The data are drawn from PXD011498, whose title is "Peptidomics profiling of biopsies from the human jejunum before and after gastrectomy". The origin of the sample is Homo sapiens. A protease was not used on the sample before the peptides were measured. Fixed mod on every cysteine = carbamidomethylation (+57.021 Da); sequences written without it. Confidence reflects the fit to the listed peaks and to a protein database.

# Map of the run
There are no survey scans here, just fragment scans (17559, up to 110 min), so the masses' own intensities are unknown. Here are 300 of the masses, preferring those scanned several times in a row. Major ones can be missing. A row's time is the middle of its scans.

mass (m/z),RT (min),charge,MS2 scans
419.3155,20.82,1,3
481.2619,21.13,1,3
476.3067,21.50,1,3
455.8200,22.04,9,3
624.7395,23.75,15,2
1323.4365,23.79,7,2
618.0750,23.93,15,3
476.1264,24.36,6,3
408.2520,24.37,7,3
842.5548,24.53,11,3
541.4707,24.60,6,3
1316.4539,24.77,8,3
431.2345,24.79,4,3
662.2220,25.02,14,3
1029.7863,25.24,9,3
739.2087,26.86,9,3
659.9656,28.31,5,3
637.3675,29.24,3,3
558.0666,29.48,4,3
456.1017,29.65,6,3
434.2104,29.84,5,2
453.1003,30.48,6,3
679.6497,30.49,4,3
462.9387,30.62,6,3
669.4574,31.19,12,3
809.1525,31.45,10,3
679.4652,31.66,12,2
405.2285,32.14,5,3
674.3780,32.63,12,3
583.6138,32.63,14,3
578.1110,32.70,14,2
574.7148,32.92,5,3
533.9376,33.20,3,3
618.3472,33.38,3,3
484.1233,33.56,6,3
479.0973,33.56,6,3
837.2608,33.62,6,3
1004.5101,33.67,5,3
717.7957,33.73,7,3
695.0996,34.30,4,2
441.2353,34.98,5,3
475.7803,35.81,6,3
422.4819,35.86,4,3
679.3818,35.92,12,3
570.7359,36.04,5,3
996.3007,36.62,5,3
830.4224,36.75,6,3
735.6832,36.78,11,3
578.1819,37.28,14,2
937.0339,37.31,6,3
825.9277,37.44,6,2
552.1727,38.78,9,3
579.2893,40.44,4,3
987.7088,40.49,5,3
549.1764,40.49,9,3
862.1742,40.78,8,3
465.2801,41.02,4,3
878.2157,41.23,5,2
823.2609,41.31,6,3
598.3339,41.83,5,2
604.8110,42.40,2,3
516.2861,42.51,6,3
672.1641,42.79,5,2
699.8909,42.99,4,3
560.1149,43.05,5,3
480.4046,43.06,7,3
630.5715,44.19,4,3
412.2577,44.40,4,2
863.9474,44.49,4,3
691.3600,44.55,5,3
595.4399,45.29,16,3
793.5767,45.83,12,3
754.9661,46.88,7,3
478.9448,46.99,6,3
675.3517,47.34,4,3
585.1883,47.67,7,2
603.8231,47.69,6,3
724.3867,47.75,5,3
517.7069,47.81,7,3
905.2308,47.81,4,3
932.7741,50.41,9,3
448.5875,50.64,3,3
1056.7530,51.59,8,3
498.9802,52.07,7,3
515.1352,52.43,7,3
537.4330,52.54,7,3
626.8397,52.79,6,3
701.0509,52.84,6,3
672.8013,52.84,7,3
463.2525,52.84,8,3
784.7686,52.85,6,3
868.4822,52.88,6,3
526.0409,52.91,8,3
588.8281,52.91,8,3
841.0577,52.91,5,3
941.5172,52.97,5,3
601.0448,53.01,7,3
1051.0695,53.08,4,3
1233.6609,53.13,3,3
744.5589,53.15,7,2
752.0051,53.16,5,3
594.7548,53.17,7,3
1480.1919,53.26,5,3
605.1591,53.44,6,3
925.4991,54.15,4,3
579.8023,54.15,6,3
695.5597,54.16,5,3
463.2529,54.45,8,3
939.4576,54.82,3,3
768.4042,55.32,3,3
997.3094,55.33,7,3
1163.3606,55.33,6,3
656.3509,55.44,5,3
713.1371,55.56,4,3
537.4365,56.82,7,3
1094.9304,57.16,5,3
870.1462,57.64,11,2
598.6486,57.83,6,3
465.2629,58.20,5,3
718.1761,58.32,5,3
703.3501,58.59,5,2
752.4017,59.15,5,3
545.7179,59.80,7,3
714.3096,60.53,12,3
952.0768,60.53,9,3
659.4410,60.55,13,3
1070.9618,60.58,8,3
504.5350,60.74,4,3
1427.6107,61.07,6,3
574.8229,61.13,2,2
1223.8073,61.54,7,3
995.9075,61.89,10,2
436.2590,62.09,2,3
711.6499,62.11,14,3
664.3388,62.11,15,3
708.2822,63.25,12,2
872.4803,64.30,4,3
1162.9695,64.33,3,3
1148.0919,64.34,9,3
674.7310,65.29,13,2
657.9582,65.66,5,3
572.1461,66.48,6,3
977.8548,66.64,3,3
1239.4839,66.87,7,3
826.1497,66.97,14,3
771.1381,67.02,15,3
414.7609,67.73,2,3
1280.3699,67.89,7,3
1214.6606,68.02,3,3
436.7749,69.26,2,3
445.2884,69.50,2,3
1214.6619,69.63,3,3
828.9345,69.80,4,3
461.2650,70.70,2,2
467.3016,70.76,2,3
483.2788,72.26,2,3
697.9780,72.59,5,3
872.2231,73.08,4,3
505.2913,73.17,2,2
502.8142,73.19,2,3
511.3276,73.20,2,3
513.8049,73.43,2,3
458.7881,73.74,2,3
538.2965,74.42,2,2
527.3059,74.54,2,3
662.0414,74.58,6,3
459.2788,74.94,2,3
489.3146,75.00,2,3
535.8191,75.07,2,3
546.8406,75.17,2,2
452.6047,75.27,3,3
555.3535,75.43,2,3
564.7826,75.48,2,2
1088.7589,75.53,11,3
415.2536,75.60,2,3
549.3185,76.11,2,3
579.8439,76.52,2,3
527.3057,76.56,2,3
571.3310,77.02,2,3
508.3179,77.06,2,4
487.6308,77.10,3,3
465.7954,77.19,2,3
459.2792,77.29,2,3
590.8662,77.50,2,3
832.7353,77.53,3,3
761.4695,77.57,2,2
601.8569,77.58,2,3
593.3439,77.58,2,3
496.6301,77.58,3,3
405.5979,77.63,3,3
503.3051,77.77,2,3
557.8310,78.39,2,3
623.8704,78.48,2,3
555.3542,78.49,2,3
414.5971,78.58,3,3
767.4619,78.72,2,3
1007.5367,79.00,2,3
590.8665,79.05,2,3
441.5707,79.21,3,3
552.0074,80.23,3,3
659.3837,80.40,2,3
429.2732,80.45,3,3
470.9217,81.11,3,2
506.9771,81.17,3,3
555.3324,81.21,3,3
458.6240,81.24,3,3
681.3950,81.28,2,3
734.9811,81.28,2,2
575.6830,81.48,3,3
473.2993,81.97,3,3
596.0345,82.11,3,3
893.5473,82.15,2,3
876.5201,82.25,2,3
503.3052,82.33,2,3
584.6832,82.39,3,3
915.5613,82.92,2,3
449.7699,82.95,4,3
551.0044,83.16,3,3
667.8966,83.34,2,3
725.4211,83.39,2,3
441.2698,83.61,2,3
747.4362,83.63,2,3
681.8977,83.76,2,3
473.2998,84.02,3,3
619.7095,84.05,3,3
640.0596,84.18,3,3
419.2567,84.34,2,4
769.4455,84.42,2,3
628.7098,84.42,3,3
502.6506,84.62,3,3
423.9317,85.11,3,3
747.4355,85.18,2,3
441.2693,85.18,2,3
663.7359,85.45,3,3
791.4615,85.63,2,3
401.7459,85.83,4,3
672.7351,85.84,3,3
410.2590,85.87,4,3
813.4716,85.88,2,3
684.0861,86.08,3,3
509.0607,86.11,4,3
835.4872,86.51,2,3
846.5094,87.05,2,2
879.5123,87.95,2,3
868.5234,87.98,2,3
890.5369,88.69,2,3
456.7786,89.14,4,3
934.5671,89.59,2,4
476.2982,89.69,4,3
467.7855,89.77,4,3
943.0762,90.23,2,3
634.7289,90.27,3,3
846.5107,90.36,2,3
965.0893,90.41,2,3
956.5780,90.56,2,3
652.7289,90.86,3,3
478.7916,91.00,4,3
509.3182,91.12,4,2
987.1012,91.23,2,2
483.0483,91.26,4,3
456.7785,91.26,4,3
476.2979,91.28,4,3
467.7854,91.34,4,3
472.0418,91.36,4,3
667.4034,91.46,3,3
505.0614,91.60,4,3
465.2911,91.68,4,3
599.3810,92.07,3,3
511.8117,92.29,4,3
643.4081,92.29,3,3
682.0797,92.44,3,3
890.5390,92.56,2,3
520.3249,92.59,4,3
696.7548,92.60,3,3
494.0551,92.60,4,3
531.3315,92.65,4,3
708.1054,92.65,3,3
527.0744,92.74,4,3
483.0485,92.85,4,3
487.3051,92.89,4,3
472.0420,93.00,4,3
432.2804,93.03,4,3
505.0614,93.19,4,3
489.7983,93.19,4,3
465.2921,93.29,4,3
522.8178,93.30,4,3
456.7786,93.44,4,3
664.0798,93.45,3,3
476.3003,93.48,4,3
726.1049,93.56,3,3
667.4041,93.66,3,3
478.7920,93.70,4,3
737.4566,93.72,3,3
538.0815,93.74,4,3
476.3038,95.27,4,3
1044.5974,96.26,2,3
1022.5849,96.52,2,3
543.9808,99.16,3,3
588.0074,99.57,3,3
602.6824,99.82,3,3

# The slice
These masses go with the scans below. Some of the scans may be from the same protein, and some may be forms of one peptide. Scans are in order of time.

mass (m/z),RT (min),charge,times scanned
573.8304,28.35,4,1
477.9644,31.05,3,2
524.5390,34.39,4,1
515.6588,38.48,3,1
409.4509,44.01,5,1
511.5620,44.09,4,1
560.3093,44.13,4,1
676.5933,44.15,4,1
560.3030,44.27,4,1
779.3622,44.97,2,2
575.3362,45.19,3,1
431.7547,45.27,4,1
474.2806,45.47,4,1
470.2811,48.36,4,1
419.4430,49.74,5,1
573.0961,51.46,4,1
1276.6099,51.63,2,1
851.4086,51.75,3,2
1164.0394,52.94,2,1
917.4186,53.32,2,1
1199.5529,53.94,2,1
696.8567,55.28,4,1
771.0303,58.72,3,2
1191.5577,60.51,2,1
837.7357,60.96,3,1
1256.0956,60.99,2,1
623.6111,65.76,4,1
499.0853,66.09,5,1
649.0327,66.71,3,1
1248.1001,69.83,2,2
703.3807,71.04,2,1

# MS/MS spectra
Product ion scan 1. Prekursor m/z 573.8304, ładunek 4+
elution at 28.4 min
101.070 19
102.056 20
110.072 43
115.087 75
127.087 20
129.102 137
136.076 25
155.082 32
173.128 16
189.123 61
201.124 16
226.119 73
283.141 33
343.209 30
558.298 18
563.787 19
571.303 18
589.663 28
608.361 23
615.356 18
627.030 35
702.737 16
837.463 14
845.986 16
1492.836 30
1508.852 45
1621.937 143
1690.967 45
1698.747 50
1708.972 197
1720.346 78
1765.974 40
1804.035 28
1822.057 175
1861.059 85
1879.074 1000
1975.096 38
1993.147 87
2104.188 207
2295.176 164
Labelled peaks: 189.123 y2 | 1508.852 b13 | 1621.937 b14 | 1708.972 b15 | 1822.057 b16 | 1879.074 b17 | 627.030 b17³⁺ | 2104.188 b19 | 1765.974 y16-NH3 | 1690.967 b15-H2O | 845.986 b15-H2O²⁺ | 1804.035 b16-H2O | 1861.059 b17-H2O | 127.087 internal GP-CO | 155.082 internal GP | 173.128 internal IS-CO | 201.124 internal IS | 226.119 internal PQ | 283.141 internal GPQ | 101.070 imm(Q) | 102.056 imm(E)
Call: APRKGKEKKEEQVISLGPQVA, 90%
Source protein: Small ribosomal subunit protein uS11 (RPS14, P62263)

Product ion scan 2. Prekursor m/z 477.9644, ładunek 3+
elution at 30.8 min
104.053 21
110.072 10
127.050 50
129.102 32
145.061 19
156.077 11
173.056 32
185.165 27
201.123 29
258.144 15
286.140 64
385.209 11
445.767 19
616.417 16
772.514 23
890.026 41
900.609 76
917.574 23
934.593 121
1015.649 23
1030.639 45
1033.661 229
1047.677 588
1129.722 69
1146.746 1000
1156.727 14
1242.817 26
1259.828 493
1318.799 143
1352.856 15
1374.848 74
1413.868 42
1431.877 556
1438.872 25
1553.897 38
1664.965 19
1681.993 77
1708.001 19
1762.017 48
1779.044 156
Labelled peaks: 616.417 y5 | 772.514 y6 | 900.609 y7 | 1047.677 y8 | 1146.746 y9 | 1259.828 y10 | 1374.848 y11 | 173.056 b2 | 286.140 b3 | 385.209 b4 | 1129.722 y9-NH3 | 145.061 a2 | 258.144 a3 | 1431.877 p | 201.123 internal IS
Call: GDIVFKRISKRI, 99%
Source protein: Fatty acid-binding protein, liver (FABP1, P07148)
Looks chimeric with: MPKDIQLARRIRGERA (4+, m/z 478.28): 1438.872 y12 | 1553.897 y13 | 1681.993 y14 | 1779.044 y15

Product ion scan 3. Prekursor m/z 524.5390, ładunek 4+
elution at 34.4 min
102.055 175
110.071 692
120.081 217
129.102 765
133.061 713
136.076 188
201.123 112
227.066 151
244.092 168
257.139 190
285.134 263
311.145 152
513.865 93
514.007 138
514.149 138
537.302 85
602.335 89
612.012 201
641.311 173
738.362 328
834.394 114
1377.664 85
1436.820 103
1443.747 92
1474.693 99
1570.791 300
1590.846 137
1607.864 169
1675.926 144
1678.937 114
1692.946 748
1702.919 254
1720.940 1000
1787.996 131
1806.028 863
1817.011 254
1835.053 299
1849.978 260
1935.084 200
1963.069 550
Labelled peaks: 133.061 y1 | 285.134 b2 | 1607.864 b13 | 1720.940 b14 | 612.012 b15³⁺ | 1963.069 b16 | 244.092 y2-H2O | 1590.846 b13-NH3 | 1702.919 b14-H2O | 1817.011 b15-NH3 | 257.139 a2 | 1692.946 a14 | 1935.084 a16 | 102.055 imm(E) | 110.071 imm(H) | 120.081 imm(F)
Call: HFLLNRPKEEKSQLLEN, 90%
Source protein: Large ribosomal subunit protein mL65 (MRPS30, Q9NP92)

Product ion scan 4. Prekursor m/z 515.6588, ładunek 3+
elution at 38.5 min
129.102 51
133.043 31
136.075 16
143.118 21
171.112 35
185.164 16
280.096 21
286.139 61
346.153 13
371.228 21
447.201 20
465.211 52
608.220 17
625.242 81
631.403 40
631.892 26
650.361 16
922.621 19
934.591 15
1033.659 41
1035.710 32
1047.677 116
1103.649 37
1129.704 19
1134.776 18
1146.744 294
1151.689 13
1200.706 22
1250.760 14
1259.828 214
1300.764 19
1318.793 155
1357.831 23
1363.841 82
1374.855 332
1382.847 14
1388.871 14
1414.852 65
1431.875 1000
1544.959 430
Against scan 2, this peptide measures about 113.08 Da heavier. Recurring here: that scan's y8, y9, y10 and y11. Moved by the same mass: scan 2's b2 to 286.139 (b3 here).
Labelled peaks: 1047.677 y8 | 1146.744 y9 | 1259.828 y10 | 1374.855 y11 | 1431.875 y12 | 171.112 b2 | 286.139 b3 | 1357.831 y11-NH3 | 1414.852 y12-NH3 | 143.118 a2 | 1544.959 p
Call: LGDIVFKRISKRI, 90%
Source protein: Fatty acid-binding protein, liver (FABP1, P07148)

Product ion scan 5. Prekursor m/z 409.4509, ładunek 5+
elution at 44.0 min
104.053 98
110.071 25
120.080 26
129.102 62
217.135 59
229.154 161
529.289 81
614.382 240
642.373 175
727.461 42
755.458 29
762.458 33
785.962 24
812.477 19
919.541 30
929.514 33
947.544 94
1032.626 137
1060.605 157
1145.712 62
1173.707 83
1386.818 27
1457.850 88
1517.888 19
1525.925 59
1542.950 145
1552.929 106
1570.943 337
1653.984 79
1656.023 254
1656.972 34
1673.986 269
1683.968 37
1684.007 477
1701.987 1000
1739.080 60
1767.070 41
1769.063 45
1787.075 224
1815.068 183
Labelled peaks: 229.154 y2 | 529.289 b4 | 642.373 b5 | 755.458 b6 | 812.477 b7 | 1701.987 b15 | 1815.068 b16 | 1386.818 b12-H2O | 1683.968 b15-H2O | 217.135 a2 | 614.382 a5 | 727.461 a6 | 1673.986 a15 | 1787.075 a16 | 104.053 imm(M) | 110.071 imm(H)
Call: MLRQIIGQAKKHPSLIPL, 90%
Source protein: Cytochrome c oxidase subunit NDUFA4 (NDUFA4, O00483)

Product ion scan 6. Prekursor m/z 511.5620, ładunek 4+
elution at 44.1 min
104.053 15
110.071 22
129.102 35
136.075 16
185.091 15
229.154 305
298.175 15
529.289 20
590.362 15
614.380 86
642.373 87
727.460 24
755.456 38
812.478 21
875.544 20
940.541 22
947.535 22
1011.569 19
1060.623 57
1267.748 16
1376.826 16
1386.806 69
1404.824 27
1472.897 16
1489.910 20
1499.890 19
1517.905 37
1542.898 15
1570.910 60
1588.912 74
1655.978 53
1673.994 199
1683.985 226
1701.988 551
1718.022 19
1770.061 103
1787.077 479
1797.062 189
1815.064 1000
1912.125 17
The same neutral mass as scan 5, at another charge and at about the same time. The peaks in common include scan 5's b4, b5, b6, b7, b15, b16 and y2.
Labelled peaks: 229.154 y2 | 529.289 b4 | 642.373 b5 | 755.456 b6 | 812.478 b7 | 940.541 b8 | 1011.569 b9 | 1404.824 b12 | 1588.912 b14 | 1701.988 b15 | 1815.064 b16 | 1912.125 b17 | 1386.806 b12-H2O | 1683.985 b15-H2O | 1797.062 b16-H2O | 614.380 a5 | 727.460 a6 | 1376.826 a12 | 1673.994 a15 | 1787.077 a16 | 185.091 internal PS | 298.175 internal PSL | 104.053 imm(M) | 110.071 imm(H)
Call: MLRQIIGQAKKHPSLIPL, 99%
Source protein: Cytochrome c oxidase subunit NDUFA4 (NDUFA4, O00483)

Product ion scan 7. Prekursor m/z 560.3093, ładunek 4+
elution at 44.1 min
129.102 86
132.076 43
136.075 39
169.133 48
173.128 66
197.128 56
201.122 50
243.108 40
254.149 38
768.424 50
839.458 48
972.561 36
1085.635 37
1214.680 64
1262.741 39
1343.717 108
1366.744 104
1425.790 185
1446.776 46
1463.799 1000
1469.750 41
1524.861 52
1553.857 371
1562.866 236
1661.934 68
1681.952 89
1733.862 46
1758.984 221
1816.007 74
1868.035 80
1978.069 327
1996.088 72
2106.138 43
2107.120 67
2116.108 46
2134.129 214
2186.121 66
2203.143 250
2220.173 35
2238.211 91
Labelled peaks: 972.561 y8 | 1085.635 y9 | 1214.680 y10 | 1343.717 y11 | 1553.857 y13 | 1681.952 y14 | 1868.035 y15 | 1996.088 y16 | 243.108 b2 | 129.102 y1-H2O | 768.424 y13-H2O²⁺ | 1978.069 y16-H2O | 2106.138 y17-H2O | 2107.120 y17-NH3
Call: NQQWKPIEELQNVQRVTK, 90%
Source protein: Normal mucosa of esophagus-specific gene 1 protein (NMES1, Q9C002)

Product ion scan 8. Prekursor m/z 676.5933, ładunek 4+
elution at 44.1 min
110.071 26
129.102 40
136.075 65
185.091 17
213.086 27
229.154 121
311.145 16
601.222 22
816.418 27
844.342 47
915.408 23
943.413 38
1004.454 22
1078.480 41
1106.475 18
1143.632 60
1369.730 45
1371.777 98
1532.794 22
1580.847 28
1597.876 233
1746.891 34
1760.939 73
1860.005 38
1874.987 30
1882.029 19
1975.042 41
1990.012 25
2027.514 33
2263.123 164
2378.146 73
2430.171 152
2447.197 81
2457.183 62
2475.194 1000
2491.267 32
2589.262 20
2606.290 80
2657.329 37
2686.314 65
Labelled peaks: 229.154 y2 | 1371.777 y12 | 1597.876 y14 | 1760.939 y15 | 1860.005 y16 | 1975.042 y17 | 2491.267 y21 | 2606.290 y22 | 213.086 b2 | 601.222 b5 | 844.342 b7 | 943.413 b8 | 1106.475 b9 | 2475.194 b21 | 1580.847 y14-NH3 | 2589.262 y22-NH3 | 2457.183 b21-H2O | 185.091 a2 | 1078.480 a9 | 2447.197 a21 | 136.075 imm(Y)
Call: PDSWDKDVYPEPPRRTPVQPNPI, 90%
Source protein: NADH dehydrogenase [ubiquinone] 1 beta subcomplex subunit 10 (NDUFB10, O96000)

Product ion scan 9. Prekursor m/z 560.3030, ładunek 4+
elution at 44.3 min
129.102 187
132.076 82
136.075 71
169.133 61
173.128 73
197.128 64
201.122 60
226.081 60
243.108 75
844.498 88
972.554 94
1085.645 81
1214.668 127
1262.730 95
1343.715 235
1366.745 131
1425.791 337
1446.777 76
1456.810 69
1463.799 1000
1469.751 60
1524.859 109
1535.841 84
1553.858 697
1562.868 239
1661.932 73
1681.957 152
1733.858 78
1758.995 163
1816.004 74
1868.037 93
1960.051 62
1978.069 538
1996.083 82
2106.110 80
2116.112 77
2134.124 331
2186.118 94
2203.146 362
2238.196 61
The same precursor as scan 7 and at about the same time. Recurring here: that scan's y8, y9, y10, y11, y13, y14, y15 and y16.
Labelled peaks: 844.498 y7 | 972.554 y8 | 1085.645 y9 | 1214.668 y10 | 1343.715 y11 | 1456.810 y12 | 1553.858 y13 | 1681.957 y14 | 1868.037 y15 | 1996.083 y16 | 243.108 b2 | 129.102 y1-H2O | 1535.841 y13-H2O | 1978.069 y16-H2O | 2106.110 y17-H2O | 226.081 b2-NH3 | 2238.196 p
Call: NQQWKPIEELQNVQRVTK, 99%
Source protein: Normal mucosa of esophagus-specific gene 1 protein (NMES1, Q9C002)

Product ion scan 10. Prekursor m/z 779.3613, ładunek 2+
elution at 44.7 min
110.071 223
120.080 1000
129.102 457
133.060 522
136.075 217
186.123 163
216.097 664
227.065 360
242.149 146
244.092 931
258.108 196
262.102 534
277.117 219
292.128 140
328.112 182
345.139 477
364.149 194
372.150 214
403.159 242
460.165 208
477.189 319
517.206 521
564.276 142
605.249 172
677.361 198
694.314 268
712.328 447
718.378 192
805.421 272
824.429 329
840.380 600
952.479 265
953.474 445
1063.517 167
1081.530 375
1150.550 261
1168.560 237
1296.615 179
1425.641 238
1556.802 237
Labelled peaks: 133.060 y1 | 262.102 y2 | 477.189 y4 | 605.249 y5 | 277.117 b2 | 364.149 b3 | 712.328 b6 | 840.380 b7 | 953.474 b8 | 1081.530 b9 | 1168.560 b10 | 1296.615 b11 | 244.092 y2-H2O | 372.150 y3-H2O | 460.165 y4-NH3 | 403.159 b4-H2O | 694.314 b6-H2O | 1063.517 b9-H2O | 1150.550 b10-H2O | 186.123 internal GK | 216.097 internal QS | 242.149 internal QL | 258.108 internal QE | 292.128 internal YQ | 345.139 internal SQE | 120.080 imm(F) | 136.075 imm(Y)
Call: (ac)-SFSGKYQLQSQEN, 99%
Source protein: Fatty acid-binding protein, liver (FABP1, P07148)

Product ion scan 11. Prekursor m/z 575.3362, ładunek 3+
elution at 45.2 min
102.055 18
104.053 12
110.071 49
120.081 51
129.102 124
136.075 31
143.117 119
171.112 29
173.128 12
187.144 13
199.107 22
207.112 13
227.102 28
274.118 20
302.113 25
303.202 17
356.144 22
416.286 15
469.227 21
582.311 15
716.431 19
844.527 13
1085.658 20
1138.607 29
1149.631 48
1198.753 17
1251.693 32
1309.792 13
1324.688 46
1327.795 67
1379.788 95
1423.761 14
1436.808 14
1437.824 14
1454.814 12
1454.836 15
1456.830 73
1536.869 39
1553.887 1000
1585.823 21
Labelled peaks: 303.202 y3 | 416.286 y4 | 716.431 y7 | 844.527 y8 | 1085.658 y10 | 1198.753 y11 | 1327.795 y12 | 1456.830 y13 | 1553.887 y14 | 171.112 b2 | 1309.792 y12-H2O | 1536.869 y14-NH3 | 143.117 a2 | 199.107 internal PE-CO | 227.102 internal PE | 356.144 internal PEE | 469.227 internal LPEE | 582.311 internal PEELI | 102.055 imm(E)
Call: GLPEELIQKGKDIKGV, 99%
Source protein: Fatty acid-binding protein, liver (FABP1, P07148)

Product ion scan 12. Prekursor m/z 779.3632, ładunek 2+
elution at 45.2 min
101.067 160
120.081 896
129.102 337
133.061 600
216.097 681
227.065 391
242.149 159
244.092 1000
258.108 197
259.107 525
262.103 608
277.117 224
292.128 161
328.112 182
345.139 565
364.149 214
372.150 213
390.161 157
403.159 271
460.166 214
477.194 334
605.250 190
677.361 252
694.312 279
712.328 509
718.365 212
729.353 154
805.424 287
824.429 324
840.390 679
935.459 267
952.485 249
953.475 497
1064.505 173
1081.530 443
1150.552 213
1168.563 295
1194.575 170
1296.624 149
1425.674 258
The same precursor as scan 10. The peaks in common include scan 10's b8, b9, b10, b11, y1, y2, y4 and y5.
Labelled peaks: 133.061 y1 | 262.103 y2 | 390.161 y3 | 477.194 y4 | 605.250 y5 | 1194.575 y10 | 277.117 b2 | 364.149 b3 | 712.328 b6 | 840.390 b7 | 953.475 b8 | 1081.530 b9 | 1168.563 b10 | 1296.624 b11 | 1425.674 b12 | 244.092 y2-H2O | 372.150 y3-H2O | 460.166 y4-NH3 | 259.107 b2-H2O | 403.159 b4-H2O | 694.312 b6-H2O | 935.459 b8-H2O | 1064.505 b9-NH3 | 1150.552 b10-H2O | 216.097 internal QS | 242.149 internal QL | 258.108 internal QE | 292.128 internal YQ | 345.139 internal SQE | 120.081 imm(F)
Call: (ac)-SFSGKYQLQSQEN, 99%
Source protein: Fatty acid-binding protein, liver (FABP1, P07148)

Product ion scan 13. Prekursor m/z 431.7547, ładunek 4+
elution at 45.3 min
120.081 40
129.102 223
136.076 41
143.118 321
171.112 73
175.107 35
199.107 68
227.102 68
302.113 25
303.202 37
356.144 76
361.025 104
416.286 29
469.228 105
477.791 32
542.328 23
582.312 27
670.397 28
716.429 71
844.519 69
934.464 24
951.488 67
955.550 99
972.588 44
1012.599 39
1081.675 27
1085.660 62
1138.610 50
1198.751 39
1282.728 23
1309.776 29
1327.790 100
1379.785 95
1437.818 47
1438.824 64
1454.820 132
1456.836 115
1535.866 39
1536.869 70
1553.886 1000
Same neutral mass as scan 11, in a different charge state and at about the same time. Recurring here: that scan's y4, y7, y8, y10, y11, y12, y13 and y14.
Labelled peaks: 175.107 y2 | 303.202 y3 | 416.286 y4 | 716.429 y7 | 844.519 y8 | 972.588 y9 | 1085.660 y10 | 1198.751 y11 | 1327.790 y12 | 1456.836 y13 | 1553.886 y14 | 171.112 b2 | 955.550 y9-NH3 | 477.791 y9-H2O²⁺ | 1309.776 y12-H2O | 1438.824 y13-H2O | 1535.866 y14-H2O | 1536.869 y14-NH3 | 143.118 a2 | 199.107 internal PE-CO | 227.102 internal PE | 356.144 internal PEE | 469.228 internal LPEE | 582.312 internal PEELI
Call: GLPEELIQKGKDIKGV, 99%
Source protein: Fatty acid-binding protein, liver (FABP1, P07148)

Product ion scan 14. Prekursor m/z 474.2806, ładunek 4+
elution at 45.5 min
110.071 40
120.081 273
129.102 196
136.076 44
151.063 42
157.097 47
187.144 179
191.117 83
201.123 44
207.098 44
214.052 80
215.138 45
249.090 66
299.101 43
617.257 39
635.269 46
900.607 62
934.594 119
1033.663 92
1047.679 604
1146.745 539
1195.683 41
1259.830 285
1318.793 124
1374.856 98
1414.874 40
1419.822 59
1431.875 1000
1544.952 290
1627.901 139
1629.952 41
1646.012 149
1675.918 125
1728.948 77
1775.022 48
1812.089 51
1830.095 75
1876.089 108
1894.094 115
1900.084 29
Against scan 4, the neutral mass is about 349.14 Da heavier. The peaks in common include that scan's y8, y9, y10, y11 and y12. Moved by the same mass: that scan's b3 to 635.269 (b6 here).
Labelled peaks: 900.607 y7 | 1047.679 y8 | 1146.745 y9 | 1259.830 y10 | 1374.856 y11 | 1431.875 y12 | 1544.952 y13 | 1646.012 y14 | 249.090 b2 | 635.269 b6 | 1775.022 y15-H2O | 617.257 b6-H2O | 1894.094 p | 187.144 internal TL-CO | 201.123 internal IS | 215.138 internal TL | 120.081 imm(F)
Call: TM(ox)TLGDIVFKRISKRI, 99%
Source protein: Fatty acid-binding protein, liver (FABP1, P07148)

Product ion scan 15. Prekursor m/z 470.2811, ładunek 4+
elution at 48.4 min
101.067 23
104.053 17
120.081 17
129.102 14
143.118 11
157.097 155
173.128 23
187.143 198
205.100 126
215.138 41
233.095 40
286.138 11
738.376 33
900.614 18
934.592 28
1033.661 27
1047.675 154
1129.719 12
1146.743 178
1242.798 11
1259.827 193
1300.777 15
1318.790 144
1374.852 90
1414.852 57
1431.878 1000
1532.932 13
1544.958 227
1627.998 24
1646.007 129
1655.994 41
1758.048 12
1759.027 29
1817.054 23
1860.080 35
Relative to scan 14, this peptide measures about 16.00 Da lighter. The peaks in common include scan 14's y7, y8, y9, y10, y11, y12, y13 and y14. Moved by the same mass: scan 14's b2 to 233.095.
Labelled peaks: 900.614 y7 | 1047.675 y8 | 1146.743 y9 | 1259.827 y10 | 1374.852 y11 | 1431.878 y12 | 1544.958 y13 | 1646.007 y14 | 233.095 b2 | 1129.719 y9-NH3 | 1242.798 y10-NH3 | 1414.852 y12-NH3 | 1627.998 y14-H2O | 1759.027 y15-H2O | 205.100 a2 | 187.143 internal TL-CO | 215.138 internal TL | 286.138 internal LGD | 104.053 imm(M) | 120.081 imm(F)
Call: TMTLGDIVFKRISKRI, 99%
Source protein: Fatty acid-binding protein, liver (FABP1, P07148)

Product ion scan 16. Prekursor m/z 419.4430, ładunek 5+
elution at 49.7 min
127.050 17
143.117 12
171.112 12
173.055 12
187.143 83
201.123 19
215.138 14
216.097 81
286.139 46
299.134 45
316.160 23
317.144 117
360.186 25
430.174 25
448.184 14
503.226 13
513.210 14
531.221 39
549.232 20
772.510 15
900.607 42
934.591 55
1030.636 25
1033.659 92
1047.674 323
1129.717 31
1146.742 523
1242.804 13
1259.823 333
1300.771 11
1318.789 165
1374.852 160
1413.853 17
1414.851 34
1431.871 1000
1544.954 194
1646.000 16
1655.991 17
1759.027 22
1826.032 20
Relative to scan 15, this peptide measures about 215.08 Da heavier. Shared peaks include that scan's y7, y8, y9, y10, y11, y12, y13 and y14. Shifted by that mass: that scan's b2 to 448.184 (b4 here).
Labelled peaks: 772.510 y6 | 900.607 y7 | 1047.674 y8 | 1146.742 y9 | 1259.823 y10 | 1374.852 y11 | 1431.871 y12 | 1544.954 y13 | 1646.000 y14 | 216.097 b2 | 317.144 b3 | 448.184 b4 | 549.232 b5 | 1129.717 y9-NH3 | 1242.804 y10-NH3 | 1413.853 y12-H2O | 1414.851 y12-NH3 | 1759.027 y15-H2O | 299.134 b3-H2O | 430.174 b4-H2O | 531.221 b5-H2O | 143.117 internal LG-CO | 171.112 internal LG | 173.055 internal GD | 187.143 internal TL-CO | 201.123 internal IS | 215.138 internal TL | 286.139 internal LGD
Call: TNTMTLGDIVFKRISKRI, 99%
Source protein: Fatty acid-binding protein, liver (FABP1, P07148)

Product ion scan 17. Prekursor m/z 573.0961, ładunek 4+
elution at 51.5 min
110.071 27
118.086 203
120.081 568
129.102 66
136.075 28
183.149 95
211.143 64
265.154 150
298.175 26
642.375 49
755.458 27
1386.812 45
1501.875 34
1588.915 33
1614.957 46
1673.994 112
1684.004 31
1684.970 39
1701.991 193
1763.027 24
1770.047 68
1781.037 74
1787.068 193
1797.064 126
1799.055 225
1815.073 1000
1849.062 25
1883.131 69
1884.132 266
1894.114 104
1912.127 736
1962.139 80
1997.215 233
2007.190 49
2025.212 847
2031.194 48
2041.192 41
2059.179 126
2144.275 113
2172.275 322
Relative to scan 6, the neutral mass is about 246.14 Da heavier. The peaks in common include scan 6's b5, b6, b14, b15, b16 and b17.
Labelled peaks: 118.086 y1 | 265.154 y2 | 642.375 b5 | 755.458 b6 | 1501.875 b13 | 1588.915 b14 | 1701.991 b15 | 1815.073 b16 | 1912.127 b17 | 2025.212 b18 | 2172.275 b19 | 1386.812 b12-H2O | 1684.970 b15-NH3 | 1797.064 b16-H2O | 1894.114 b17-H2O | 2007.190 b18-H2O | 1673.994 a15 | 1787.068 a16 | 1884.132 a17 | 1997.215 a18 | 2144.275 a19 | 183.149 internal IP-CO | 211.143 internal IP | 298.175 internal PSL | 110.071 imm(H) | 120.081 imm(F)
Call: MLRQIIGQAKKHPSLIPLFV, 90%
Source protein: Cytochrome c oxidase subunit NDUFA4 (NDUFA4, O00483)

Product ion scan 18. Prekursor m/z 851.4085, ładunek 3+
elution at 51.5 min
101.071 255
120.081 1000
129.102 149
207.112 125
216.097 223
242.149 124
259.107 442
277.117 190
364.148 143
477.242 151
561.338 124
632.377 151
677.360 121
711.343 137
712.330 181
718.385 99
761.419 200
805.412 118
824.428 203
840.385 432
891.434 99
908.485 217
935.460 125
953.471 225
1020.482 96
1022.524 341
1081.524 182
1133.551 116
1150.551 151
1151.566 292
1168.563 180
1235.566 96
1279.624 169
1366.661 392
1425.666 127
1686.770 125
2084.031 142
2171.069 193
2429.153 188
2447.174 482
Against scan 12, the neutral mass is about 994.49 Da heavier. The peaks in common include that scan's b2, b3, b6, b7, b8, b9, b10 and b12.
Labelled peaks: 277.117 b2 | 364.148 b3 | 712.330 b6 | 840.385 b7 | 953.471 b8 | 477.242 b8²⁺ | 1081.524 b9 | 1168.563 b10 | 1425.666 b12 | 1686.770 b14 | 242.149 y3-H2O | 1366.661 y12-H2O | 2171.069 y19-H2O | 259.107 b2-H2O | 935.460 b8-H2O | 1150.551 b10-H2O | 216.097 internal QS | 101.071 imm(Q) | 120.081 imm(F)
Call: (ac)-SFSGKYQLQSQENFEAFMKAIG, 90%
Source protein: Fatty acid-binding protein, liver (FABP1, P07148)

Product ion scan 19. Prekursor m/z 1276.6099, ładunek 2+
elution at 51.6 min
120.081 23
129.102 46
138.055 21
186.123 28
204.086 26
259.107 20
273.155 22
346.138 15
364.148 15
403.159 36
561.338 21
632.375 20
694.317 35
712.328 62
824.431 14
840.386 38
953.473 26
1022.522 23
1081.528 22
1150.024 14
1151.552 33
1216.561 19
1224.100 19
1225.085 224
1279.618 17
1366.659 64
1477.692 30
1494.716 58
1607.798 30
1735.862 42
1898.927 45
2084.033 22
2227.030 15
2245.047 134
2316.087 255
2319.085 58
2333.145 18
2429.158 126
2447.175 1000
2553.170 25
Same neutral mass as scan 18, at another charge and at about the same time. Recurring here: that scan's b3, b6, b7, b8 and b9.
Labelled peaks: 364.148 b3 | 712.328 b6 | 840.386 b7 | 953.473 b8 | 1081.528 b9 | 259.107 b2-H2O | 346.138 b3-H2O | 403.159 b4-H2O | 694.317 b6-H2O | 120.081 imm(F)
Call: (ac)-SFSGKYQLQSQENFEAFMKAIG, 60%
Source protein: Fatty acid-binding protein, liver (FABP1, P07148), if the peptide is right

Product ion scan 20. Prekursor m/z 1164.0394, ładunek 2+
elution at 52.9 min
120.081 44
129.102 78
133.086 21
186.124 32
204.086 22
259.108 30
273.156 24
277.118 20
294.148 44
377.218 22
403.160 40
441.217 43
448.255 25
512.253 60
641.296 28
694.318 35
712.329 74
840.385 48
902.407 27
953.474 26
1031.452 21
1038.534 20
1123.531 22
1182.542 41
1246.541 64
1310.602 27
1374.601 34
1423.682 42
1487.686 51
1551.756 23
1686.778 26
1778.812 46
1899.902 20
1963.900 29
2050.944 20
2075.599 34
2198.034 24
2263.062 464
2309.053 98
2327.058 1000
Against scan 18, this peptide measures about 225.14 Da lighter. Shared peaks include scan 18's b2, b6, b7, b8 and b14.
Labelled peaks: 294.148 y2 | 441.217 y3 | 512.253 y4 | 641.296 y5 | 902.407 y7 | 1031.452 y8 | 1246.541 y10 | 1374.601 y11 | 1487.686 y12 | 1778.812 y14 | 2050.944 y17 | 2198.034 y18 | 277.118 b2 | 712.329 b6 | 840.385 b7 | 953.474 b8 | 1686.778 b14 | 129.102 y1-H2O | 377.218 y3-CH4SO | 448.255 y4-CH4SO | 1182.542 y10-CH4SO | 1310.602 y11-CH4SO | 1423.682 y12-CH4SO | 259.108 b2-H2O | 403.160 b4-H2O | 694.318 b6-H2O | 2327.058 p | 273.156 internal SGK | 120.081 imm(F)
Call: (ac)-SFSGKYQLQSQENFEAFM(ox)K, 99%
Source protein: Fatty acid-binding protein, liver (FABP1, P07148)

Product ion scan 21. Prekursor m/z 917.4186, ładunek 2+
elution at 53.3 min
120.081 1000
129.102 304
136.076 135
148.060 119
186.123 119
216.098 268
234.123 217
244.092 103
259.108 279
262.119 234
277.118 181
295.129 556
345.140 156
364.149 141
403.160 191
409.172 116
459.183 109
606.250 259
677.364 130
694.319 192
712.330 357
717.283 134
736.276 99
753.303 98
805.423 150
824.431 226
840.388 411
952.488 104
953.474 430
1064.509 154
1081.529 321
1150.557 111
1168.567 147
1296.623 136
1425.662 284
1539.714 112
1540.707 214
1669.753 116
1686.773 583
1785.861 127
Relative to scan 12, the neutral mass is about 276.11 Da heavier. Shared peaks include scan 12's b3, b6, b7, b8, b9, b10, b11 and b12. Moved by the same mass: scan 12's y1 to 409.172 (y3 here), y4 to 753.303 (y6 here).
Labelled peaks: 148.060 y1 | 295.129 y2 | 409.172 y3 | 753.303 y6 | 277.118 b2 | 364.149 b3 | 712.330 b6 | 840.388 b7 | 953.474 b8 | 1081.529 b9 | 1168.567 b10 | 1296.623 b11 | 1425.662 b12 | 1539.714 b13 | 1686.773 b14 | 736.276 y6-NH3 | 259.108 b2-H2O | 403.160 b4-H2O | 694.319 b6-H2O | 1064.509 b9-NH3 | 1150.557 b10-H2O | 1669.753 b14-NH3 | 186.123 internal GK | 216.098 internal QS | 234.123 internal NF-CO | 244.092 internal EN | 262.119 internal NF | 345.140 internal SQE | 459.183 internal SQEN | 120.081 imm(F) | 136.076 imm(Y)
Call: (ac)-SFSGKYQLQSQENFE, 99%
Source protein: Fatty acid-binding protein, liver (FABP1, P07148)

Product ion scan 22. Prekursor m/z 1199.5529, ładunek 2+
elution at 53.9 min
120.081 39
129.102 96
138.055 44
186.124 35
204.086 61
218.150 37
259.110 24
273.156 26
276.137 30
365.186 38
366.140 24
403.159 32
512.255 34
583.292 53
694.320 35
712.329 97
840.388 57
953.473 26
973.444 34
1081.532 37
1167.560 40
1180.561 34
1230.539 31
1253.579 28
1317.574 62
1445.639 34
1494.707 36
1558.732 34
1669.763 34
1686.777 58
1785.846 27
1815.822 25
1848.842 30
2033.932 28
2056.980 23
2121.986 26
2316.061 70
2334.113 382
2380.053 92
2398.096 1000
Relative to scan 20, this peptide measures about 71.03 Da heavier. Recurring here: scan 20's b6, b7, b8 and b14. Shifted by that mass: scan 20's y3 to 512.255 (y4 here), y4 to 583.292 (y5 here), y7 to 973.444 (y8 here), y10 to 1317.574 (y11 here), y11 to 1445.639 (y12 here).
Labelled peaks: 218.150 y2 | 365.186 y3 | 512.255 y4 | 583.292 y5 | 973.444 y8 | 1230.539 y10 | 1317.574 y11 | 1445.639 y12 | 1558.732 y13 | 2121.986 y18 | 712.329 b6 | 840.388 b7 | 953.473 b8 | 1081.532 b9 | 1686.777 b14 | 1815.822 b15 | 2033.932 b17 | 1253.579 y11-CH4SO | 1785.846 y15-CH4SO | 259.110 b2-H2O | 403.159 b4-H2O | 694.320 b6-H2O | 1669.763 b14-NH3 | 1167.560 p-CH4SO²⁺ | 2398.096 p | 273.156 internal SGK | 120.081 imm(F)
Call: (ac)-SFSGKYQLQSQENFEAFM(ox)KA, 99%
Source protein: Fatty acid-binding protein, liver (FABP1, P07148)

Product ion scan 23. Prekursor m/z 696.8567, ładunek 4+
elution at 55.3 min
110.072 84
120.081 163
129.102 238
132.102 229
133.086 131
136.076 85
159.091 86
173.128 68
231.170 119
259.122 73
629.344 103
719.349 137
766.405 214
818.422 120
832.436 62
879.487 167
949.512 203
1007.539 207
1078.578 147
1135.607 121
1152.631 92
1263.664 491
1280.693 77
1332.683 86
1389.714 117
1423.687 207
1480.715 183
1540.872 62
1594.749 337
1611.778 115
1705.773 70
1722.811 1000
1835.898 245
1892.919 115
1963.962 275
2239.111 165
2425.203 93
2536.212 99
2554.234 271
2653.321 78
Labelled peaks: 132.102 y1 | 231.170 y2 | 949.512 y8 | 629.344 b5 | 766.405 b6 | 879.487 b7 | 1007.539 b8 | 1078.578 b9 | 1135.607 b10 | 1263.664 b11 | 1423.687 b12 | 1480.715 b13 | 1594.749 b14 | 1722.811 b15 | 1835.898 b16 | 1892.919 b17 | 1963.962 b18 | 2239.111 b20 | 2425.203 b21 | 2554.234 b22 | 2653.321 b23 | 1705.773 b15-NH3 | 2536.212 b22-H2O | 110.072 imm(H) | 120.081 imm(F) | 159.091 imm(W)
Call: MREIVHIQAGQCGNQIGAKFWEVI, 50%; alternatively MREIVHLQAGQCGNQIGAKFWEVI, 50%
Source protein: Tubulin beta-3 chain (TUBB3, Q13509) (or a close relative)

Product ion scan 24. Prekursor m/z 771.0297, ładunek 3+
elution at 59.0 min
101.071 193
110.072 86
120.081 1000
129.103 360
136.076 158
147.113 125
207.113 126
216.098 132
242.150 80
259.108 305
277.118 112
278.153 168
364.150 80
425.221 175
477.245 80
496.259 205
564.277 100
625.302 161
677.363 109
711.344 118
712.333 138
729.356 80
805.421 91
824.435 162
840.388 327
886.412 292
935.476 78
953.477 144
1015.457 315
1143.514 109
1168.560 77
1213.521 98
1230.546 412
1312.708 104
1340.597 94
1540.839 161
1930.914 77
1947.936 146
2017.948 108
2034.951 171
Against scan 20, this peptide measures about 16.00 Da lighter. The peaks in common include that scan's b2, b6, b7 and b8. Moved by the same mass: scan 20's y2 to 278.153, y3 to 425.221, y4 to 496.259, y5 to 625.302, y7 to 886.412.
Labelled peaks: 147.113 y1 | 278.153 y2 | 425.221 y3 | 496.259 y4 | 625.302 y5 | 886.412 y7 | 1015.457 y8 | 1143.514 y9 | 1230.546 y10 | 1947.936 y16 | 2034.951 y17 | 277.118 b2 | 364.150 b3 | 712.333 b6 | 840.388 b7 | 953.477 b8 | 477.245 b8²⁺ | 1168.560 b10 | 129.103 y1-H2O | 1213.521 y10-NH3 | 1340.597 y11-H2O | 1930.914 y16-NH3 | 2017.948 y17-NH3 | 259.108 b2-H2O | 216.098 internal QS | 242.150 internal QL | 101.071 imm(Q) | 120.081 imm(F) | 136.076 imm(Y)
Call: (ac)-SFSGKYQLQSQENFEAFMK, 99%
Source protein: Fatty acid-binding protein, liver (FABP1, P07148)

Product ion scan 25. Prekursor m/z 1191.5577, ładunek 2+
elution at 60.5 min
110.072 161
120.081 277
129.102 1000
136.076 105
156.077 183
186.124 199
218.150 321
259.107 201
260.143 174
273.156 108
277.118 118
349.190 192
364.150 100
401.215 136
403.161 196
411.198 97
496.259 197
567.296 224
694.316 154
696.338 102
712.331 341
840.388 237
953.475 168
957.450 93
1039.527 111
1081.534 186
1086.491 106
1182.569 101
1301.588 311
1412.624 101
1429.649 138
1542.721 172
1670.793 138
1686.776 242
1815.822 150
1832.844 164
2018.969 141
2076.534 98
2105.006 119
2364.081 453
Against scan 22, this peptide measures about 15.99 Da lighter. Shared peaks include scan 22's b6, b7, b8, b9, b14, b15 and y2. Moved by the same mass: that scan's y3 to 349.190, y4 to 496.259, y5 to 567.296, y8 to 957.450, y11 to 1301.588.
Labelled peaks: 218.150 y2 | 349.190 y3 | 496.259 y4 | 567.296 y5 | 696.338 y6 | 957.450 y8 | 1086.491 y9 | 1301.588 y11 | 1429.649 y12 | 1542.721 y13 | 1670.793 y14 | 2018.969 y17 | 277.118 b2 | 364.150 b3 | 712.331 b6 | 840.388 b7 | 953.475 b8 | 1081.534 b9 | 1686.776 b14 | 1815.822 b15 | 1412.624 y12-NH3 | 259.107 b2-H2O | 403.161 b4-H2O | 694.316 b6-H2O | 186.124 internal GK | 260.143 internal MK | 273.156 internal SGK | 120.081 imm(F) | 136.076 imm(Y)
Call: (ac)-SFSGKYQLQSQENFEAFMKA, 99%
Source protein: Fatty acid-binding protein, liver (FABP1, P07148)

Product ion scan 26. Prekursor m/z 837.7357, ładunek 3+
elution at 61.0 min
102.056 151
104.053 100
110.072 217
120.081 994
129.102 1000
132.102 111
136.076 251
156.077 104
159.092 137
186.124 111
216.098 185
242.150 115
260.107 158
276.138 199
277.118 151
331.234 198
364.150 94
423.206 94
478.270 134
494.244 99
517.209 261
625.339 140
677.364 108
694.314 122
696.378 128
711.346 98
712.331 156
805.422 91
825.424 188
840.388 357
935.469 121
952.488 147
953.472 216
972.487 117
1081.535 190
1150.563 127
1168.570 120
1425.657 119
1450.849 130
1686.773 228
Compared with scan 22, this peptide measures about 113.09 Da heavier. The peaks in common include scan 22's b6, b7, b8, b9 and b14. Shifted by that mass: scan 22's y3 to 478.270 (y4 here), y4 to 625.339 (y5 here), y5 to 696.378 (y6 here).
Labelled peaks: 132.102 y1 | 331.234 y3 | 478.270 y4 | 625.339 y5 | 696.378 y6 | 825.424 y7 | 972.487 y8 | 277.118 b2 | 364.150 b3 | 712.331 b6 | 840.388 b7 | 953.472 b8 | 1081.535 b9 | 1168.570 b10 | 1425.657 b12 | 1686.773 b14 | 694.314 b6-H2O | 935.469 b8-H2O | 1150.563 b10-H2O | 102.056 a1 | 186.124 internal GK | 216.098 internal QS | 242.150 internal QL | 276.138 internal M(ox)K | 423.206 internal FM(ox)K | 494.244 internal AFM(ox)K | 104.053 imm(M) | 120.081 imm(F) | 136.076 imm(Y)
Call: (ac)-SFSGKYQLQSQENFEAFM(ox)KAI, 99%
Source protein: Fatty acid-binding protein, liver (FABP1, P07148)

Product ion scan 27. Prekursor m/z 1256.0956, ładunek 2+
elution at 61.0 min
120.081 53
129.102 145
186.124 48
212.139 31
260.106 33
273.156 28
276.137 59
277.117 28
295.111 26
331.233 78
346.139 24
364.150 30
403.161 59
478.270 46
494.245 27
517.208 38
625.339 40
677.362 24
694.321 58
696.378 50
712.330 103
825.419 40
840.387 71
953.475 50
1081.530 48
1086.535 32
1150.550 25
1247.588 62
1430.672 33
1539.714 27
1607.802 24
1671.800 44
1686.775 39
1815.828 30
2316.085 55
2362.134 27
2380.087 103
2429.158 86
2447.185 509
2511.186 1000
The same neutral mass as scan 26, at another charge and at about the same time. The peaks in common include scan 26's b8, b9, b14, y3, y4, y5, y6 and y7.
Labelled peaks: 331.233 y3 | 478.270 y4 | 625.339 y5 | 696.378 y6 | 825.419 y7 | 1086.535 y9 | 1430.672 y12 | 1671.800 y14 | 277.117 b2 | 364.150 b3 | 712.330 b6 | 840.387 b7 | 953.475 b8 | 1081.530 b9 | 1539.714 b13 | 1686.775 b14 | 1815.828 b15 | 2380.087 b20 | 1607.802 y14-CH4SO | 346.139 b3-H2O | 403.161 b4-H2O | 694.321 b6-H2O | 1150.550 b10-H2O | 2316.085 b20-CH4SO | 1247.588 p-NH3²⁺ | 2511.186 p | 273.156 internal SGK | 494.245 internal AFM(ox)K | 120.081 imm(F)
Call: (ac)-SFSGKYQLQSQENFEAFM(ox)KAI, 99%
Source protein: Fatty acid-binding protein, liver (FABP1, P07148)

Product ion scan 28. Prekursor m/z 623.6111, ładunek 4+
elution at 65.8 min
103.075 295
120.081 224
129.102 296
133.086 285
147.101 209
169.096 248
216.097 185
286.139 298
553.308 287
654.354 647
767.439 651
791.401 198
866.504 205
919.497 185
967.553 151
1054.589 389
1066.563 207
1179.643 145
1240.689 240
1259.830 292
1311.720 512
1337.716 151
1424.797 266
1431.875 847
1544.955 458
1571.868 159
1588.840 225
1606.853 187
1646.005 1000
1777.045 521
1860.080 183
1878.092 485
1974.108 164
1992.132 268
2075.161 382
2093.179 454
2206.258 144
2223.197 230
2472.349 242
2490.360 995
Compared with scan 16, this peptide measures about 398.24 Da heavier. Shared peaks include that scan's y10, y12, y13 and y14.
Labelled peaks: 1259.830 y10 | 1431.875 y12 | 1544.955 y13 | 1646.005 y14 | 1777.045 y15 | 1878.092 y16 | 1992.132 y17 | 2093.179 y18 | 2206.258 y19 | 286.139 b3 | 1860.080 y16-H2O | 1974.108 y17-H2O | 2075.161 y18-H2O | 216.097 internal TN | 120.081 imm(F)
Call: GDIITNTMTLGDIVFKRISKRI, 90%
Source protein: Fatty acid-binding protein, liver (FABP1, P07148)

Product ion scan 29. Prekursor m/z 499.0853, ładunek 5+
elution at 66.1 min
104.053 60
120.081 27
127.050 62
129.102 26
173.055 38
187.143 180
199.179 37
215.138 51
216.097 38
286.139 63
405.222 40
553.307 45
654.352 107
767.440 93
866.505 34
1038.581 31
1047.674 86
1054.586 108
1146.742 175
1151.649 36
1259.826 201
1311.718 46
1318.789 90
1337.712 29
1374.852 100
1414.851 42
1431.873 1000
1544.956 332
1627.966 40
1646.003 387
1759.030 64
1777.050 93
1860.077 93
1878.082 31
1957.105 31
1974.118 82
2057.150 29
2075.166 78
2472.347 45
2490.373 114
Same neutral mass as scan 28, in a different charge state and at about the same time. The peaks in common include scan 28's b3, y10, y12, y13, y14, y15 and y16.
Labelled peaks: 1047.674 y8 | 1146.742 y9 | 1259.826 y10 | 1374.852 y11 | 1431.873 y12 | 1544.956 y13 | 1646.003 y14 | 1777.050 y15 | 1878.082 y16 | 173.055 b2 | 286.139 b3 | 1414.851 y12-NH3 | 1759.030 y15-H2O | 1860.077 y16-H2O | 1974.118 y17-H2O | 2075.166 y18-H2O | 187.143 internal IT-CO | 215.138 internal IT | 216.097 internal TN | 104.053 imm(M) | 120.081 imm(F)
Call: GDIITNTMTLGDIVFKRISKRI, 99%
Source protein: Fatty acid-binding protein, liver (FABP1, P07148)

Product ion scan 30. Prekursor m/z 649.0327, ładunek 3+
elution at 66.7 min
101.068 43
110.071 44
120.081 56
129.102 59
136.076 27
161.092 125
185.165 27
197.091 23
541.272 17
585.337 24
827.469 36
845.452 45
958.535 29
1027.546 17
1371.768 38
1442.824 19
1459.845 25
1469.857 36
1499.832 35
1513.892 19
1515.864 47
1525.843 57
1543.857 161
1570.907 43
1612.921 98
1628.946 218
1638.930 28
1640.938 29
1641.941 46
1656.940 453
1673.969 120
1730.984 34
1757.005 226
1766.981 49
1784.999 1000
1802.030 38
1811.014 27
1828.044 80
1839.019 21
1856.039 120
Labelled peaks: 161.092 y2 | 1730.984 y16 | 1802.030 y17 | 585.337 b5 | 845.452 b7 | 958.535 b8 | 1371.768 b12 | 1543.857 b14 | 1656.940 b15 | 1784.999 b16 | 1856.039 b17 | 1499.832 y14-NH3 | 1612.921 y15-NH3 | 197.091 b2-H2O | 1525.843 b14-H2O | 1638.930 b15-H2O | 1766.981 b16-H2O | 1839.019 b17-NH3 | 1515.864 a14 | 1628.946 a15 | 1757.005 a16 | 1828.044 a17 | 136.076 imm(Y)
Call: (ac)-TATLRPYLSAVRATLQAA, 99%
Source protein: Actin-related protein 2/3 complex subunit 4 (ARPC4, P59998)

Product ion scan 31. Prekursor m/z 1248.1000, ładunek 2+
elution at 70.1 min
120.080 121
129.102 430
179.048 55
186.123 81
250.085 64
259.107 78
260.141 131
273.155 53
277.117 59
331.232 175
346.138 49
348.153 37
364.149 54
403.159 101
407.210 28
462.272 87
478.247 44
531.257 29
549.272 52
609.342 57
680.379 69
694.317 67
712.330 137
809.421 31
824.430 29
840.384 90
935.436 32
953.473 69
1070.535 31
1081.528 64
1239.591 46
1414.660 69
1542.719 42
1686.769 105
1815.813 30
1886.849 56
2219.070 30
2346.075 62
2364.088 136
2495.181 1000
Compared with scan 27, the neutral mass is about 15.99 Da lighter. The peaks in common include scan 27's b3, b6, b7, b8, b9, b14, b15 and y3. Shifted by that mass: scan 27's b20 to 2364.088, y4 to 462.272, y5 to 609.342, y6 to 680.379, y7 to 809.421.
Labelled peaks: 331.232 y3 | 462.272 y4 | 609.342 y5 | 680.379 y6 | 809.421 y7 | 1070.535 y9 | 1414.660 y12 | 1542.719 y13 | 2219.070 y19 | 277.117 b2 | 364.149 b3 | 712.330 b6 | 840.384 b7 | 953.473 b8 | 1081.528 b9 | 1686.769 b14 | 1815.813 b15 | 1886.849 b16 | 2364.088 b20 | 259.107 b2-H2O | 346.138 b3-H2O | 403.159 b4-H2O | 531.257 b5-H2O | 694.317 b6-H2O | 2346.075 b20-H2O | 1239.591 p-NH3²⁺ | 2495.181 p | 186.123 internal GK | 260.141 internal MK | 273.155 internal SGK | 348.153 internal FEA | 407.210 internal FMK | 478.247 internal AFMK | 120.080 imm(F)
Call: (ac)-SFSGKYQLQSQENFEAFMKAI, 99%
Source protein: Fatty acid-binding protein, liver (FABP1, P07148)

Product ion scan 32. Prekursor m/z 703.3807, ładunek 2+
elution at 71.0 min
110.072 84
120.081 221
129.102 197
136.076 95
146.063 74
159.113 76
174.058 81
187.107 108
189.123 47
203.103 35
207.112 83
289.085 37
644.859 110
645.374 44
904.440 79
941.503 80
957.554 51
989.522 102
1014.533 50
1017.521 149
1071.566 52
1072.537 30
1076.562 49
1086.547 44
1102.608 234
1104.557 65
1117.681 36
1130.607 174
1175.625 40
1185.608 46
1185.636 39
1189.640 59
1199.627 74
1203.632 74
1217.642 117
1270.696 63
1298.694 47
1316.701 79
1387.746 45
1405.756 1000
Labelled peaks: 189.123 y2 | 1117.681 y10 | 174.058 b1 | 289.085 b2 | 904.440 b7 | 1017.521 b8 | 1130.607 b9 | 1217.642 b10 | 1316.701 b11 | 1199.627 b10-H2O | 1298.694 b11-H2O | 146.063 a1 | 989.522 a8 | 1102.608 a9 | 1189.640 a10 | 1405.756 p
Call: (ac)-MDSLRKMLISVA, 99%
Source protein: Ubiquinol-cytochrome-c reductase complex assembly factor 3 (UQCC3, Q6UW78)

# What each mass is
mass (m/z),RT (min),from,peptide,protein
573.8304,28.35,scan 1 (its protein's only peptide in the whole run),APRKGKEKKEEQVISLGPQVA,RPS14 (rests on one peptide)
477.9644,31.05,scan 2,GDIVFKRISKRI,FABP1
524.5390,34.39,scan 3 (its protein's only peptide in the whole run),HFLLNRPKEEKSQLLEN,MRPS30 (rests on one peptide)
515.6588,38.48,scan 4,LGDIVFKRISKRI,FABP1
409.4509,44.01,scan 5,MLRQIIGQAKKHPSLIPL,NDUFA4
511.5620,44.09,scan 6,MLRQIIGQAKKHPSLIPL,NDUFA4
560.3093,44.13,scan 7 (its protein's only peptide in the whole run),NQQWKPIEELQNVQRVTK,NMES1 (rests on one peptide)
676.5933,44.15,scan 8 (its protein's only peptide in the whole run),PDSWDKDVYPEPPRRTPVQPNPI,NDUFB10 (rests on one peptide)
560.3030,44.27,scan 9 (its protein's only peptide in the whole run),NQQWKPIEELQNVQRVTK,NMES1 (rests on one peptide)
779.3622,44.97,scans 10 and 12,(ac)-SFSGKYQLQSQEN,FABP1
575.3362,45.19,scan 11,GLPEELIQKGKDIKGV,FABP1
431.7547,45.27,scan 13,GLPEELIQKGKDIKGV,FABP1
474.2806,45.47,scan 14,TM(ox)TLGDIVFKRISKRI,FABP1
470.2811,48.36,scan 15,TMTLGDIVFKRISKRI,FABP1
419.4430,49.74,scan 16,TNTMTLGDIVFKRISKRI,FABP1
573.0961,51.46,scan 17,MLRQIIGQAKKHPSLIPLFV,NDUFA4
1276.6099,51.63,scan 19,(ac)-SFSGKYQLQSQENFEAFMKAIG (uncertain),"FABP1, if the peptide is right"
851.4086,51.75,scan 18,(ac)-SFSGKYQLQSQENFEAFMKAIG,FABP1
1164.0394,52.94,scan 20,(ac)-SFSGKYQLQSQENFEAFM(ox)K,FABP1
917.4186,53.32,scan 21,(ac)-SFSGKYQLQSQENFE,FABP1
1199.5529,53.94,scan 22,(ac)-SFSGKYQLQSQENFEAFM(ox)KA,FABP1
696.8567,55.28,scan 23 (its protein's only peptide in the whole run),MREIVHIQAGQCGNQIGAKFWEVI (I or L uncertain),TUBB3 (or a close relative) (rests on one peptide)
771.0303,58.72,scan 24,(ac)-SFSGKYQLQSQENFEAFMK,FABP1
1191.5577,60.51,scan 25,(ac)-SFSGKYQLQSQENFEAFMKA,FABP1
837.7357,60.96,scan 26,(ac)-SFSGKYQLQSQENFEAFM(ox)KAI,FABP1
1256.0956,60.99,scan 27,(ac)-SFSGKYQLQSQENFEAFM(ox)KAI,FABP1
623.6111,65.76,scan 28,GDIITNTMTLGDIVFKRISKRI,FABP1
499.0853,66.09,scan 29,GDIITNTMTLGDIVFKRISKRI,FABP1
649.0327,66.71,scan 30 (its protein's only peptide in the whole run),(ac)-TATLRPYLSAVRATLQAA,ARPC4 (rests on one peptide)
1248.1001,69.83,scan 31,(ac)-SFSGKYQLQSQENFEAFMKAI,FABP1
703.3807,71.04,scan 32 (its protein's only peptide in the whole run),(ac)-MDSLRKMLISVA,UQCC3 (rests on one peptide)

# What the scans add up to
- Scans 2, 4, 10, 11, 12, 13, 14, 15, 16, 18, 20, 21, 22, 24, 25, 26, 27, 28, 29 and 31: 12 peptides of Fatty acid-binding protein, liver (FABP1, P07148). These scans cover residues 2-38 and 106-127 of its 127 residues. Scan 19 may belong here too.
- Scans 5, 6 and 17: 2 peptides of Cytochrome c oxidase subunit NDUFA4 (NDUFA4, O00483). These scans cover residues 1-20 of its 81 residues.